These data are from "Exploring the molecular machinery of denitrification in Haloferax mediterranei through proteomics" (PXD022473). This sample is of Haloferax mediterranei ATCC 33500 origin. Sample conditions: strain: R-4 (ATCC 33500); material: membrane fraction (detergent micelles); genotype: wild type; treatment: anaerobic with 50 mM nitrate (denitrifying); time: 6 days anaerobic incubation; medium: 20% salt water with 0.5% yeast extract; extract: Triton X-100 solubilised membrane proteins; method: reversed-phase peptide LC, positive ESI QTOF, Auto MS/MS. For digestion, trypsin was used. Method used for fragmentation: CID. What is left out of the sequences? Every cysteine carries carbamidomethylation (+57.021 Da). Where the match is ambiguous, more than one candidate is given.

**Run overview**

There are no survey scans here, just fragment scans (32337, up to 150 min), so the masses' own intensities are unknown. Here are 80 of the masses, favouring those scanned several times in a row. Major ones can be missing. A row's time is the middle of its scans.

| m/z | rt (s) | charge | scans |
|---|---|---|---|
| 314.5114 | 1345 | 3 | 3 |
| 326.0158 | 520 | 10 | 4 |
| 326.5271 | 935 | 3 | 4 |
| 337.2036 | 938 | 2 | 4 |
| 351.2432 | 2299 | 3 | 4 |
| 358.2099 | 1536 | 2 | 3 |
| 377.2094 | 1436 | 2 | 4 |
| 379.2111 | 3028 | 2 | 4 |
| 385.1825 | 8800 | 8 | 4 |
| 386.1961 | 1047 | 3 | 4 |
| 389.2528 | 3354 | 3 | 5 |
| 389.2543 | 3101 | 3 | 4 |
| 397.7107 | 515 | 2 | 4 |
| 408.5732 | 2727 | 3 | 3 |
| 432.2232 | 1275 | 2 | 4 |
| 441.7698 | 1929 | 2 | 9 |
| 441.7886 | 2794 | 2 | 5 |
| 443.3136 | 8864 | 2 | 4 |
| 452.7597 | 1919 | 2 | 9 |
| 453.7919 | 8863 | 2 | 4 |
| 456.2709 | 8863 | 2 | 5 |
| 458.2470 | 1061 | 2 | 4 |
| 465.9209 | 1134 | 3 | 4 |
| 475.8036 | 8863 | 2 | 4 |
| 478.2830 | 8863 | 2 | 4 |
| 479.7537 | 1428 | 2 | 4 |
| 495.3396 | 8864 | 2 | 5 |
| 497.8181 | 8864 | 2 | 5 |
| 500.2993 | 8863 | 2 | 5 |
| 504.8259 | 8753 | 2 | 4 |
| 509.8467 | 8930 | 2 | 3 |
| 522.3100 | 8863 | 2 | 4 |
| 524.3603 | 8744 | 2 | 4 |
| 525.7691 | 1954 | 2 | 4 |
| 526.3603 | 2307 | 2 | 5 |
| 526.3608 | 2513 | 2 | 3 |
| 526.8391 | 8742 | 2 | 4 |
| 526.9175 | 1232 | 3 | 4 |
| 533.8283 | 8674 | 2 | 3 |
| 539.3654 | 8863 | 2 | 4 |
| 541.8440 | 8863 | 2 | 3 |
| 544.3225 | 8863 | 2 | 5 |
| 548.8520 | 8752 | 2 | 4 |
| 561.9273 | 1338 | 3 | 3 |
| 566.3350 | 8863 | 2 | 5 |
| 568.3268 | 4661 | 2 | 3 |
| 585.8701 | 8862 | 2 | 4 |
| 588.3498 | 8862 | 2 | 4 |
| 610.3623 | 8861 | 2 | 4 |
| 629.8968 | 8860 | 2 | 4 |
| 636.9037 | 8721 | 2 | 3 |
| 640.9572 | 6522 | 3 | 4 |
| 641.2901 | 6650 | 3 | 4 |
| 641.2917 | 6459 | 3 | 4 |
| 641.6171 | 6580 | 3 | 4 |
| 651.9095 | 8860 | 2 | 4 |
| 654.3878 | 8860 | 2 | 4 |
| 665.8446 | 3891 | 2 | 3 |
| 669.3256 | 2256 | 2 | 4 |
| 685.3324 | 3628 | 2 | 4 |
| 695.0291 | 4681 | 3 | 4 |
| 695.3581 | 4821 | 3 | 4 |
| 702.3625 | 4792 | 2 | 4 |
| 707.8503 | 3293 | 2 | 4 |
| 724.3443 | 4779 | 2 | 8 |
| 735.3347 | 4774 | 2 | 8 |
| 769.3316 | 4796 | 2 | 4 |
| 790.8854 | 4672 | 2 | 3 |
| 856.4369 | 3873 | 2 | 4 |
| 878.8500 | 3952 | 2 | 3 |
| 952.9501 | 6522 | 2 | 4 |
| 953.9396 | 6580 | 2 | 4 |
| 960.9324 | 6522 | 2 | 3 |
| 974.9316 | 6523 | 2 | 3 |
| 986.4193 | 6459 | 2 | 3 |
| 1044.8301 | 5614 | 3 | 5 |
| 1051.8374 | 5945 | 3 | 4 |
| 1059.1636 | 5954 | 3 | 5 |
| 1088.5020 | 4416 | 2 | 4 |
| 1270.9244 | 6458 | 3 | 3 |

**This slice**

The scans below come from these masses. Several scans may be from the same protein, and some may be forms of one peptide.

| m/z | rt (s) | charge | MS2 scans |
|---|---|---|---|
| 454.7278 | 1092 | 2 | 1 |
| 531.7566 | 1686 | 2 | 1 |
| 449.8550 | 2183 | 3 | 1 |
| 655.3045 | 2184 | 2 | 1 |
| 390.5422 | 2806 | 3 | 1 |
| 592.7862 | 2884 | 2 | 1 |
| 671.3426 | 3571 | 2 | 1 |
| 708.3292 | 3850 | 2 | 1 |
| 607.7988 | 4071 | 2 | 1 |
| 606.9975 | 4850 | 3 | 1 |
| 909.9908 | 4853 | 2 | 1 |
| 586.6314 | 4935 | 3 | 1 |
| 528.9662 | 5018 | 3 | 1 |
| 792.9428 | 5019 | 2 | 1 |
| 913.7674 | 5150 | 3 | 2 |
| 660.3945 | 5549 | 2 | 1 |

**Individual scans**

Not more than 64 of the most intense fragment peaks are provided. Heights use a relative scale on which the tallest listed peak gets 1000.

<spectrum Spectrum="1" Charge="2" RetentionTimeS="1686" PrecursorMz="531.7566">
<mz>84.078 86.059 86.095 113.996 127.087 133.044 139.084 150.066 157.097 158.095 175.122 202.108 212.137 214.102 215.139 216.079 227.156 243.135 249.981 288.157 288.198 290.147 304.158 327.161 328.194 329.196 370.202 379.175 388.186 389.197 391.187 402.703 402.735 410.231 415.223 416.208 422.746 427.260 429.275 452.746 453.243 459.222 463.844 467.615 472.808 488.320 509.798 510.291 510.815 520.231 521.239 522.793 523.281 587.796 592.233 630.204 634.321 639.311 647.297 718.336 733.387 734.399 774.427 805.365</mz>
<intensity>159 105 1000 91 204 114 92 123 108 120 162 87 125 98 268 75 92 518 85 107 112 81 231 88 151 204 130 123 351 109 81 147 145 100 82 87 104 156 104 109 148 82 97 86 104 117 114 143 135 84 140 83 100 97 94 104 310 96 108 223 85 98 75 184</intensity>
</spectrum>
Sequence: GSISAEVEDR [very strong]
Protein: Uncharacterized protein (HFX_0903, I3R313)
Annotation:
* 86.095 = imm L/I
* 158.095 = y1-NH3
* 175.122 = y1
* 288.157 = internal-SIS
* 290.147 = y2
* 327.161 = b4-H2O
* 416.208 = b5
* 647.297 = y5
* 718.336 = y6
* 805.365 = y7

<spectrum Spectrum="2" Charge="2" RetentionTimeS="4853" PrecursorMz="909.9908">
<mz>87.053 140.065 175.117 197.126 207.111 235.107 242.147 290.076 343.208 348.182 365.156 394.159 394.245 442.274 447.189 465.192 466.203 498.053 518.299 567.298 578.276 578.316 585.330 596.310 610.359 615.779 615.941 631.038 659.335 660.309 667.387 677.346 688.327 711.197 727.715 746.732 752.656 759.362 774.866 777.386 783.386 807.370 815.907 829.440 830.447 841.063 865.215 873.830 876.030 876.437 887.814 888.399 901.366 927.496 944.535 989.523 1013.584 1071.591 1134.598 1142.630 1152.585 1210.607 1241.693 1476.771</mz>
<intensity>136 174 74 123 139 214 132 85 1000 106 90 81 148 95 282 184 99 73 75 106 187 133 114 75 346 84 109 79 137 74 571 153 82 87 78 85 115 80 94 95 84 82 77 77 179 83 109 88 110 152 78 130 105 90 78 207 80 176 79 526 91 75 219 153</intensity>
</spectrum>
Sequence: AYETLVAQLYGPAVPAR [very strong]
Protein: ABC transporter permease (nosY, I3R8X4)
Annotation:
* 175.117 = y1
* 197.126 = internal-VP
* 207.111 = a2
* 235.107 = b2
* 242.147 = internal-QL
* 343.208 = y3
* 394.159 = internal-YET
* 442.274 = y4
* 447.189 = b4-H2O
* 465.192 = b4
* 578.276 = b5
* 610.359 = y6
* 659.335 = b6-H2O
* 667.387 = y7
* 677.346 = b6
* 830.447 = y8
* 876.437 = b8
* 989.523 = b9
* 1071.591 = y10
* 1134.598 = b10-H2O
* 1142.630 = y11
* 1152.585 = b10
* 1241.693 = y12
* 1476.771 = b14

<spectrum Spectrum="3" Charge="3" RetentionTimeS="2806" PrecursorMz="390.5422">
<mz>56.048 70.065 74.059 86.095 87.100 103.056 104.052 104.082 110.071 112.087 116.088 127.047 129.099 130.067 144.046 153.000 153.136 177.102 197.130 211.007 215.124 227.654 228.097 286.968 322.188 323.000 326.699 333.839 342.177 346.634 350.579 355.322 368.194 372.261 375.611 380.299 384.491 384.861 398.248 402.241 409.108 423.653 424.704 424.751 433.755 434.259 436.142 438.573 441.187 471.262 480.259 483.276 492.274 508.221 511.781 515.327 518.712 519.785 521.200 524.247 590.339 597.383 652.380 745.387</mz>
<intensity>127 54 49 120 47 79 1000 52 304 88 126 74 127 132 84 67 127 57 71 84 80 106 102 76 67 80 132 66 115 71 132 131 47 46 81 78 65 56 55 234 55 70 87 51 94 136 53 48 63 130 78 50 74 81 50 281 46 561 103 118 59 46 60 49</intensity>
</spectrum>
Sequence: MGDTIHLAVGR [very strong]
Protein: Aminopeptidase (ampS, I3R5R4)
Annotation:
* 74.059 = imm T
* 86.095 = imm L/I
* 104.052 = imm M
* 110.071 = imm H
* 112.087 = imm R-NH3
* 326.699 = y6^2
* 384.861 = precursor-NH3^3
* 402.241 = y4
* 424.751 = y8-H2O^2
* 433.755 = y8^2
* 515.327 = y5
* 519.785 = y10^2
* 652.380 = y6

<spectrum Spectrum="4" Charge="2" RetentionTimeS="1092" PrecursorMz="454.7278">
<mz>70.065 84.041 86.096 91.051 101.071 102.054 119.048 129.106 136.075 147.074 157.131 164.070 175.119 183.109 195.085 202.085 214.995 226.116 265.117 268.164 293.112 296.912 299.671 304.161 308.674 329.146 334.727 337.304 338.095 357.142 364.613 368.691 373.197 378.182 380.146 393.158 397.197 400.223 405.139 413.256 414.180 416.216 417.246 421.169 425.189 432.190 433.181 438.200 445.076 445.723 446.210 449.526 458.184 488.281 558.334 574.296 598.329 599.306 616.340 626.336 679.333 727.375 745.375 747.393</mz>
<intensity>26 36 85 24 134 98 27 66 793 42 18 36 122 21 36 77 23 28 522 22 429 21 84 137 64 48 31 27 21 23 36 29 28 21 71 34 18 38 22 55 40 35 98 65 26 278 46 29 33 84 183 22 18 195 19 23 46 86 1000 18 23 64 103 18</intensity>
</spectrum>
Sequence: YEQALER [very strong]
Protein: Superoxide dismutase (BM92_16000, A0A059TWT2)
Annotation:
* 86.096 = imm L/I
* 101.071 = imm Q
* 102.054 = imm E
* 136.075 = imm Y
* 175.119 = y1
* 265.117 = a2
* 293.112 = b2
* 299.671 = y5-H2O^2
* 304.161 = y2
* 308.674 = y5^2
* 329.146 = internal-EQA
* 373.197 = y6^2
* 400.223 = y3-NH3
* 417.246 = y3
* 421.169 = b3
* 445.723 = precursor-H2O^2
* 446.210 = precursor-NH3^2
* 488.281 = y4
* 598.329 = y5-H2O
* 599.306 = y5-NH3
* 616.340 = y5
* 727.375 = y6-H2O
* 745.375 = y6

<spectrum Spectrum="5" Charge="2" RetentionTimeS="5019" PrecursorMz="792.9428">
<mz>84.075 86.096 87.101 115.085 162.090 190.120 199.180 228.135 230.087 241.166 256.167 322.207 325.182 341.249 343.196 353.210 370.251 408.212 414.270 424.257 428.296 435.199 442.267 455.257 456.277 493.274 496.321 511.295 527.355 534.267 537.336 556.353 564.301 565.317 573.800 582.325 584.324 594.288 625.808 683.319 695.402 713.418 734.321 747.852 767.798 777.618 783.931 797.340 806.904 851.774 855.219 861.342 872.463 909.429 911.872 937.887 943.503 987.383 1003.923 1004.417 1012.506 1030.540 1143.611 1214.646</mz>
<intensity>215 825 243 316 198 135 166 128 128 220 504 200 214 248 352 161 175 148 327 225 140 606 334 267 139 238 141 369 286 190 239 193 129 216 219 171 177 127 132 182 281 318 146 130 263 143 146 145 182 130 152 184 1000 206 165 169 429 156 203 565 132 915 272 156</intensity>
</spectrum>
Sequence: VGLTALSAPQIVEMR [very strong]
Protein: ABC transporter permease (nosY, I3R8X4)
Annotation:
* 86.096 = imm L/I
* 343.196 = internal-GLTA
* 414.270 = a5
* 424.257 = b5-H2O
* 435.199 = y3
* 442.267 = b5
* 534.267 = y4
* 537.336 = b6-H2O
* 695.402 = b8-H2O
* 713.418 = b8
* 783.931 = precursor-H2O^2
* 872.463 = y7
* 943.503 = y8
* 1012.506 = y9-H2O
* 1030.540 = y9
* 1143.611 = y10
* 1214.646 = y11

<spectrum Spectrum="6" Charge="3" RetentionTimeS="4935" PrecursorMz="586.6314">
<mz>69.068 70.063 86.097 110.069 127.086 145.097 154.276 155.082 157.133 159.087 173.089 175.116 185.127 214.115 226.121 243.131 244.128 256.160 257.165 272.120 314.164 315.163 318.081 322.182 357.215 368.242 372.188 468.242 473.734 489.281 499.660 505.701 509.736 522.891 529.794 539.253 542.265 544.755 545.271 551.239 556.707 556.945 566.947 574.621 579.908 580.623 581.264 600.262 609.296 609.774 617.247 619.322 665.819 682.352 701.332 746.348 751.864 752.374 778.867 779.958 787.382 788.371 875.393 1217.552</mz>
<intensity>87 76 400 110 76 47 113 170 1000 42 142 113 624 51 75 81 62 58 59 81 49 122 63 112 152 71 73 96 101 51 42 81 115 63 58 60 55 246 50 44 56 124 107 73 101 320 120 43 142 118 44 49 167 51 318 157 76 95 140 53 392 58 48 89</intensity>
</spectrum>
Sequence: ALATALEAAAEHASEFR [very strong]
Protein: Uncharacterized protein (HFX_0903, I3R313)
Annotation:
* 86.097 = imm L/I
* 110.069 = imm H
* 157.133 = a2
* 175.116 = y1
* 185.127 = b2
* 226.121 = y3^2
* 243.131 = internal-LE
* 244.128 = internal-ATA
* 256.160 = b3
* 272.120 = internal-EAA
* 322.182 = y2
* 357.215 = b4
* 544.755 = y10^2
* 580.623 = precursor-H2O^3
* 600.262 = y11-H2O^2
* 609.296 = y5
* 665.819 = y12^2
* 701.332 = y13^2
* 746.348 = y6
* 751.864 = y14^2
* 778.867 = y15-NH3^2
* 787.382 = y15^2
* 875.393 = y7
* 1217.552 = y11

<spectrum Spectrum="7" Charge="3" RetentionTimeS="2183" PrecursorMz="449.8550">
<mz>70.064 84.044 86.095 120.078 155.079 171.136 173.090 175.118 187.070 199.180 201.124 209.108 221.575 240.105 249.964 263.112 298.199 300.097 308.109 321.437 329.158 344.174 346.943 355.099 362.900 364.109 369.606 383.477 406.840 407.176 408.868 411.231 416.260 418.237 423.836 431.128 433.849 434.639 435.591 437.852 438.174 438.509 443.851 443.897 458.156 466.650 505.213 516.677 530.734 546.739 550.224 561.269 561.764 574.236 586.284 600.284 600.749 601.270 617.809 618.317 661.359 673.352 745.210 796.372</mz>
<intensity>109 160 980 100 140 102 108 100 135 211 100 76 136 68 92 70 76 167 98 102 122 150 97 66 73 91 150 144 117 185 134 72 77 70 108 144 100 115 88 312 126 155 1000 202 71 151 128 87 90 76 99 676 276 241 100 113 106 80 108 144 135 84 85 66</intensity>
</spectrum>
Sequence: EAGEFDSSAGAIR with a calcium ion in place of two protons (+37.947 Da) (unlocalised) [very weak]
Protein: Superoxide dismutase (BM92_16000, A0A059TWT2), if the peptide is right
Annotation:
* 84.044 = imm E-H2O
* 86.095 = imm L/I
* 120.078 = imm F
* 173.090 = a2
* 175.118 = y1
* 406.840 = y12^3
* 416.260 = y4
* 443.851 = precursor-H2O^3
* 574.236 = y11^2
* 600.749 = y12-H2O^2
* 661.359 = y7

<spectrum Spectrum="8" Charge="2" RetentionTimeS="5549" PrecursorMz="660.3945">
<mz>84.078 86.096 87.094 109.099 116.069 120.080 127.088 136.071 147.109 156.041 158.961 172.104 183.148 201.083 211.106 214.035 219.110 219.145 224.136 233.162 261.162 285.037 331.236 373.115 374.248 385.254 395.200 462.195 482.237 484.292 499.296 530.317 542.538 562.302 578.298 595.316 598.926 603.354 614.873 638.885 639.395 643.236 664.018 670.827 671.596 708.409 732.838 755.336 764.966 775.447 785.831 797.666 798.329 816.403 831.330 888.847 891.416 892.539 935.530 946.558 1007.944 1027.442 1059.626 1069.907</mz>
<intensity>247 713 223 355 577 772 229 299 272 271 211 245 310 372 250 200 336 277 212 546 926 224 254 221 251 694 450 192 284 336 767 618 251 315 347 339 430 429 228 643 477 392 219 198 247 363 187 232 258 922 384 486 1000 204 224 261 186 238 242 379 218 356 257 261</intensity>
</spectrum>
Sequence: LFIK[Carbamyl]YLNPLR [strong]
Protein: ABC transporter permease (nosY, I3R8X4)
Annotation:
* 86.096 = imm L/I
* 120.080 = imm F
* 233.162 = a2
* 261.162 = b2
* 374.248 = b3
* 385.254 = y3
* 499.296 = y4
* 530.317 = y8^2
* 708.409 = b5
* 775.447 = y6
* 935.530 = b7
* 946.558 = y7
* 1059.626 = y8

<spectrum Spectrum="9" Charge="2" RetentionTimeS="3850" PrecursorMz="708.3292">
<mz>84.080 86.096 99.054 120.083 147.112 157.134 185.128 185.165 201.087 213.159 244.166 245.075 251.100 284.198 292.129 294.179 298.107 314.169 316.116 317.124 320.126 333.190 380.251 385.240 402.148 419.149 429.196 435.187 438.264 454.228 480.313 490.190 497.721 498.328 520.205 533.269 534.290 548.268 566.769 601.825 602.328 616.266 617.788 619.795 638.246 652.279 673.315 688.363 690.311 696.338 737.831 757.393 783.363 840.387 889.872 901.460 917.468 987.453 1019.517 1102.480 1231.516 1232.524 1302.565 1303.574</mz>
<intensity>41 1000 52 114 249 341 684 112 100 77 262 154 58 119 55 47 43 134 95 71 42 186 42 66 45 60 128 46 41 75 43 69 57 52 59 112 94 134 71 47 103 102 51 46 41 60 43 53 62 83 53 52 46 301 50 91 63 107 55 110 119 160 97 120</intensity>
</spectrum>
Sequence: IAEDFGSYEAWK [very strong]
Protein: Superoxide dismutase (BM92_16000, A0A059TWT2)
Annotation:
* 84.080 = imm K-NH3
* 86.096 = imm L/I
* 120.083 = imm F
* 147.112 = y1
* 157.134 = a2
* 185.128 = b2
* 201.087 = internal-AE
* 245.075 = internal-ED
* 251.100 = internal-SY
* 292.129 = internal-FGS
* 314.169 = b3
* 333.190 = y2
* 429.196 = b4
* 533.269 = y4
* 616.266 = y10^2
* 696.338 = y5
* 783.363 = y6
* 840.387 = y7
* 987.453 = y8
* 1102.480 = y9
* 1231.516 = y10
* 1232.524 = y10 isotope
* 1302.565 = y11
* 1303.574 = y11 isotope

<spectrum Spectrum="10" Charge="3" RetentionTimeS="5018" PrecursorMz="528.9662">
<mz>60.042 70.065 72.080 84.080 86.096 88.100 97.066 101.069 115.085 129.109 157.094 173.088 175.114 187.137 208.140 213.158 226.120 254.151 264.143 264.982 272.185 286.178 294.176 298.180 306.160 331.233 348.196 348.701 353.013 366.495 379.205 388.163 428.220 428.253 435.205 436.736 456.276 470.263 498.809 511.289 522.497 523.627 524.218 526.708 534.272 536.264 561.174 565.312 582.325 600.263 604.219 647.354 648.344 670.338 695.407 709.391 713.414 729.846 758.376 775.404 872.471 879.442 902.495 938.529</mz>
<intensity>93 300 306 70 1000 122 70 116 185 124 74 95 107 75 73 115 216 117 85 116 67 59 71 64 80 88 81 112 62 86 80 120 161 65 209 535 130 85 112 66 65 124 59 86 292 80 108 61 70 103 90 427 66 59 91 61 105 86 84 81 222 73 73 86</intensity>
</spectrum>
Same neutral mass as scan 5, in a different charge state and at about the same time. Shared peaks include scan 5's b8, y3, y4 and y7.
Sequence: VGLTALSAPQIVEMR [very strong]
Protein: ABC transporter permease (nosY, I3R8X4)
Annotation:
* 70.065 = imm P
* 72.080 = imm V
* 86.096 = imm L/I
* 157.094 = b2
* 213.158 = internal-IV
* 226.120 = internal-PQ
* 286.178 = internal-LTA
* 306.160 = y2
* 379.205 = y6-H2O^2
* 428.220 = y7-NH3^2
* 435.205 = y3
* 436.736 = y7^2
* 470.263 = internal-QIVE
* 534.272 = y4
* 647.354 = y5
* 695.407 = b8-H2O
* 713.414 = b8
* 758.376 = y6-NH3
* 775.404 = y6
* 872.471 = y7
* 938.529 = b10

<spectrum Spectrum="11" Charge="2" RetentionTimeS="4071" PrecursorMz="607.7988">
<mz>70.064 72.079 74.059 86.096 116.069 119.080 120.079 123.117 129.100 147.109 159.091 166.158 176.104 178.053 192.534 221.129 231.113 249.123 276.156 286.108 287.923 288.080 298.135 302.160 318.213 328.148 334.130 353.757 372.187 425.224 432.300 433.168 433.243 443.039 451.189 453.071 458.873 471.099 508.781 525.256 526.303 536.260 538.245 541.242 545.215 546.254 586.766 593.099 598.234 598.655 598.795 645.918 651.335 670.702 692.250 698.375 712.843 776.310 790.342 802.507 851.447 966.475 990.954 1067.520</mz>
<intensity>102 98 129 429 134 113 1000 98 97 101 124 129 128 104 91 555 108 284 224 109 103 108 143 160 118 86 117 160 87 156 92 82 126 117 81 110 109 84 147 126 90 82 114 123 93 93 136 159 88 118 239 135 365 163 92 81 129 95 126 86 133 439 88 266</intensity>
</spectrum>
Sequence: FTDSILFDEK [very strong]
Protein: Aminopeptidase (ampS, I3R5R4)
Annotation:
* 74.059 = imm T
* 86.096 = imm L/I
* 120.079 = imm F
* 221.129 = a2
* 231.113 = b2-H2O
* 249.123 = b2
* 276.156 = y2
* 433.168 = b4-H2O
* 451.189 = b4
* 525.256 = y9-H2O^2
* 538.245 = y4
* 546.254 = b5-H2O
* 598.795 = precursor-H2O^2
* 651.335 = y5
* 851.447 = y7
* 966.475 = y8
* 1067.520 = y9

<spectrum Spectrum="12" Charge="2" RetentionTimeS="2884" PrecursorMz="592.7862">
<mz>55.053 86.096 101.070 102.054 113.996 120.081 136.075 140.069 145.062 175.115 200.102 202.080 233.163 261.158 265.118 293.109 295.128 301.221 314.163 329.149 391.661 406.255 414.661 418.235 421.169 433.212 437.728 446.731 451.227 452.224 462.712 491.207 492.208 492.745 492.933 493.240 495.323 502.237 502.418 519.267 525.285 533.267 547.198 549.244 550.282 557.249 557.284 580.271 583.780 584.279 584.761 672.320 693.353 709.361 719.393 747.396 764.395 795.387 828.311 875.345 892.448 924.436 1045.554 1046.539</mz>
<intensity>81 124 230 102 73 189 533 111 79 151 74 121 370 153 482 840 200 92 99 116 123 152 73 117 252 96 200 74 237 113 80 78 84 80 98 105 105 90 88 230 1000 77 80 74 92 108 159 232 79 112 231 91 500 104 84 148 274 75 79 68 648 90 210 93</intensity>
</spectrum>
Compared with scan 4, the neutral mass is about 276.12 Da heavier. The peaks in common include that scan's b2 and b3. Moved by the same mass: scan 4's y1 to 451.227 (y3 here), y2 to 580.271 (y4 here), y3 to 693.353 (y5 here), y4 to 764.395 (y6 here), y5 to 892.448 (y7 here).
Sequence: YEQALERFE [very strong]
Protein: Superoxide dismutase (BM92_16000, A0A059TWT2)
Annotation:
* 86.096 = imm L/I
* 101.070 = imm Q
* 102.054 = imm E
* 120.081 = imm F
* 136.075 = imm Y
* 200.102 = internal-QA
* 265.118 = a2
* 293.109 = b2
* 295.128 = y2
* 421.169 = b3
* 433.212 = y3-H2O
* 437.728 = y7-H2O^2
* 446.731 = y7^2
* 451.227 = y3
* 492.208 = b4
* 502.237 = y8-H2O^2
* 580.271 = y4
* 583.780 = precursor-H2O^2
* 584.279 = precursor-H2O^2 isotope
* 693.353 = y5
* 764.395 = y6
* 892.448 = y7

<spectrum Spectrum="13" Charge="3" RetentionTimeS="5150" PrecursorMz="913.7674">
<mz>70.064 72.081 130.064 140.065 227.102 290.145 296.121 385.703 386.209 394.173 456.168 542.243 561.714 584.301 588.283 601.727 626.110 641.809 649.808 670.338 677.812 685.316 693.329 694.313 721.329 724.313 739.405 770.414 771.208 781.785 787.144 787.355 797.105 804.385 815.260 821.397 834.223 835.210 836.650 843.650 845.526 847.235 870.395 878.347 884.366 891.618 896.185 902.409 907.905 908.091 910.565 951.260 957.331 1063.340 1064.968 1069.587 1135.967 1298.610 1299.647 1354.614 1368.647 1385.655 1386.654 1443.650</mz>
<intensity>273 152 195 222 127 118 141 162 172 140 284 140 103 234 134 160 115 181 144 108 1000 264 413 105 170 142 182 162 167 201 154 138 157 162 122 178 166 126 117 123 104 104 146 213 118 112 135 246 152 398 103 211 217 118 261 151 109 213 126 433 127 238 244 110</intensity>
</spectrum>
Sequence: ILHDLFWQNMSPEGGDEPAGALADR [strong]
Protein: Superoxide dismutase (BM92_16000, A0A059TWT2)
Annotation:
* 70.064 = imm P
* 290.145 = y2
* 385.703 = y8^2
* 456.168 = internal-PEGGD
* 584.301 = b9^2
* 649.808 = b10^2
* 677.812 = y14^2
* 693.329 = b11^2
* 721.329 = y15^2
* 739.405 = b6
* 770.414 = y8
* 907.905 = y18^2
* 908.091 = precursor-NH3^3
* 1298.610 = b10
* 1354.614 = y14
* 1368.647 = b11-NH3
* 1385.655 = b11
* 1386.654 = b11 isotope

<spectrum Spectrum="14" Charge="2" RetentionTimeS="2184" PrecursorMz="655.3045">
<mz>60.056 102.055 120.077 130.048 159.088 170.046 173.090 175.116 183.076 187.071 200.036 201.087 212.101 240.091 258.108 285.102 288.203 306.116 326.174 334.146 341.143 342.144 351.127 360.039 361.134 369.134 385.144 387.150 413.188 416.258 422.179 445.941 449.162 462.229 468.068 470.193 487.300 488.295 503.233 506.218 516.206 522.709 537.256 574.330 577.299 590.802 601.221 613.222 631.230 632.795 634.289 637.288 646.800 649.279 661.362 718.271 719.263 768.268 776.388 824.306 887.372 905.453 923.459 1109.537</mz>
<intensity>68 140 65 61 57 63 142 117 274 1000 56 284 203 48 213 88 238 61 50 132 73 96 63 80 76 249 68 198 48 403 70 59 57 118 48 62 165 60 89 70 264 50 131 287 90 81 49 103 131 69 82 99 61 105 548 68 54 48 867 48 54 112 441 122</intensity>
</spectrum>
Sequence: EAGEFDSSAGAIR [very strong]
Protein: Superoxide dismutase (BM92_16000, A0A059TWT2)
Annotation:
* 102.055 = a1
* 173.090 = a2
* 175.116 = y1
* 183.076 = b2-H2O
* 187.071 = internal-GE
* 201.087 = b2
* 258.108 = b3
* 288.203 = y2
* 361.134 = internal-DSSA
* 387.150 = b4
* 416.258 = y4
* 462.229 = y9^2
* 487.300 = y5
* 516.206 = b5-H2O
* 574.330 = y6
* 631.230 = b6-H2O
* 661.362 = y7
* 718.271 = b7-H2O
* 776.388 = y8
* 905.453 = y9-H2O
* 923.459 = y9

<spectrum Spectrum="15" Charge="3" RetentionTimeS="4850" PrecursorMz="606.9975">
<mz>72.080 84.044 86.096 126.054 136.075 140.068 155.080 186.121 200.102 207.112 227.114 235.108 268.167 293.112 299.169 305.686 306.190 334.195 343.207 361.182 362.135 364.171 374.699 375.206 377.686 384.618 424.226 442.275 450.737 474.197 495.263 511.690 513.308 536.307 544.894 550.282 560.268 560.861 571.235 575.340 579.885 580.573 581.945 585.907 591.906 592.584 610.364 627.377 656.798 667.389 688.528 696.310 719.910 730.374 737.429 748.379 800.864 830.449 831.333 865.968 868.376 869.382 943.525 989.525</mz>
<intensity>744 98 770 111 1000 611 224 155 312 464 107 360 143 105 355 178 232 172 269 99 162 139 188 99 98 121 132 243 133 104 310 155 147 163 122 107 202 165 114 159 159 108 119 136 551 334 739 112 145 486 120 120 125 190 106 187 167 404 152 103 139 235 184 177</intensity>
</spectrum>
The same neutral mass as scan 2, in a different charge state and at about the same time. Recurring here: that scan's b2, b9, y3, y4, y6, y7 and y8.
Sequence: AYETLVAQLYGPAVPAR [very strong]
Protein: ABC transporter permease (nosY, I3R8X4)
Annotation:
* 72.080 = imm V
* 84.044 = imm E-H2O
* 86.096 = imm L/I
* 136.075 = imm Y
* 155.080 = internal-GP
* 200.102 = internal-AQ
* 207.112 = a2
* 235.108 = b2
* 268.167 = internal-PAV
* 293.112 = internal-YE
* 299.169 = internal-VAQ
* 305.686 = y6^2
* 334.195 = y7^2
* 343.207 = y3
* 442.275 = y4
* 513.308 = y5
* 536.307 = y10^2
* 560.268 = b5-H2O
* 610.364 = y6
* 667.389 = y7
* 719.910 = y14-NH3^2
* 730.374 = b7-H2O
* 748.379 = b7
* 830.449 = y8
* 865.968 = y16-NH3^2
* 943.525 = y9
* 989.525 = b9

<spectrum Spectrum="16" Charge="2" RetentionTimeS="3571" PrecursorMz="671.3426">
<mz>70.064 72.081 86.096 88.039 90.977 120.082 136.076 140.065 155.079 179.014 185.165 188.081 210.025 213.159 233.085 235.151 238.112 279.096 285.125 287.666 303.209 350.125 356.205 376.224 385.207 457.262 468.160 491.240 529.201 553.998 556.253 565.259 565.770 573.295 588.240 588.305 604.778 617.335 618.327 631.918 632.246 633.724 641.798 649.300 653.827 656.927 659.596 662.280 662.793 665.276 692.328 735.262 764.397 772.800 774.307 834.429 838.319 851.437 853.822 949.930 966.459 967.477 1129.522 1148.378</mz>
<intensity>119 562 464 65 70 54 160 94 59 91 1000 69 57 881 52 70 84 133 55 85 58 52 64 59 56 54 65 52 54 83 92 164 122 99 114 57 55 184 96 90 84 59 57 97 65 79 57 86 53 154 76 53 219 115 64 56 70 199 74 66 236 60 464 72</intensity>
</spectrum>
Sequence: LVYDSFSNQLR [very strong]
Protein: Superoxide dismutase (BM92_16000, A0A059TWT2)
Annotation:
* 72.081 = imm V
* 86.096 = imm L/I
* 88.039 = imm D
* 120.082 = imm F
* 136.076 = imm Y
* 185.165 = a2
* 213.159 = b2
* 279.096 = internal-YD
* 376.224 = b3
* 491.240 = b4
* 556.253 = y9-H2O^2
* 565.259 = y9^2
* 617.335 = y5
* 764.397 = y6
* 851.437 = y7
* 966.459 = y8
* 1129.522 = y9

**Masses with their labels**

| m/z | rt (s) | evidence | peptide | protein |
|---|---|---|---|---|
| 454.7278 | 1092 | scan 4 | YEQALER | Superoxide dismutase (A0A059TWT2) |
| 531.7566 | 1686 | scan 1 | GSISAEVEDR | Uncharacterized protein (I3R313) |
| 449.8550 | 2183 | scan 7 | EAGEFDSSAGAIR with a calcium ion in place of two protons (+37.947 Da) (unlocalised) (only a guess) | Superoxide dismutase (A0A059TWT2), if the peptide is right |
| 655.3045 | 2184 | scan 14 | EAGEFDSSAGAIR | Superoxide dismutase (A0A059TWT2) |
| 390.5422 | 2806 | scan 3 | MGDTIHLAVGR | ampS |
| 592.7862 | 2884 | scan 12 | YEQALERFE | Superoxide dismutase (A0A059TWT2) |
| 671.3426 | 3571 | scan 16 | LVYDSFSNQLR | Superoxide dismutase (A0A059TWT2) |
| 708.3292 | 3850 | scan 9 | IAEDFGSYEAWK | Superoxide dismutase (A0A059TWT2) |
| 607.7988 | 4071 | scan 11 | FTDSILFDEK | ampS |
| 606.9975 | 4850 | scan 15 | AYETLVAQLYGPAVPAR | nosY |
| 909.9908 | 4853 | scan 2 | AYETLVAQLYGPAVPAR | nosY |
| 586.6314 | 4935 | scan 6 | ALATALEAAAEHASEFR | Uncharacterized protein (I3R313) |
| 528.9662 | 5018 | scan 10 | VGLTALSAPQIVEMR | nosY |
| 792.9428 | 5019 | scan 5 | VGLTALSAPQIVEMR | nosY |
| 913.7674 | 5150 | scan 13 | ILHDLFWQNMSPEGGDEPAGALADR | Superoxide dismutase (A0A059TWT2) |
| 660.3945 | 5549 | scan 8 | LFIK[Carbamyl]YLNPLR | nosY |

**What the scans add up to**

- Scans 1 and 6: 2 peptides of Uncharacterized protein (HFX_0903, I3R313). These scans cover residues 33-42 and 79-95 of its 110 residues.
- Scans 2, 5, 8, 10 and 15: 3 peptides of ABC transporter permease (nosY, I3R8X4). These scans cover residues 213-254 of its 307 residues.
- Scans 3 and 11: 2 peptides of Aminopeptidase (ampS, I3R5R4). These scans cover residues 294-314 of its 366 residues.
- Scans 4, 9, 12, 13, 14 and 16: 6 peptides of Superoxide dismutase (BM92_16000, A0A059TWT2). These scans cover residues 52-64, 74-110, 126-136 and 192-200 of its 200 residues. Scan 7 may belong here too.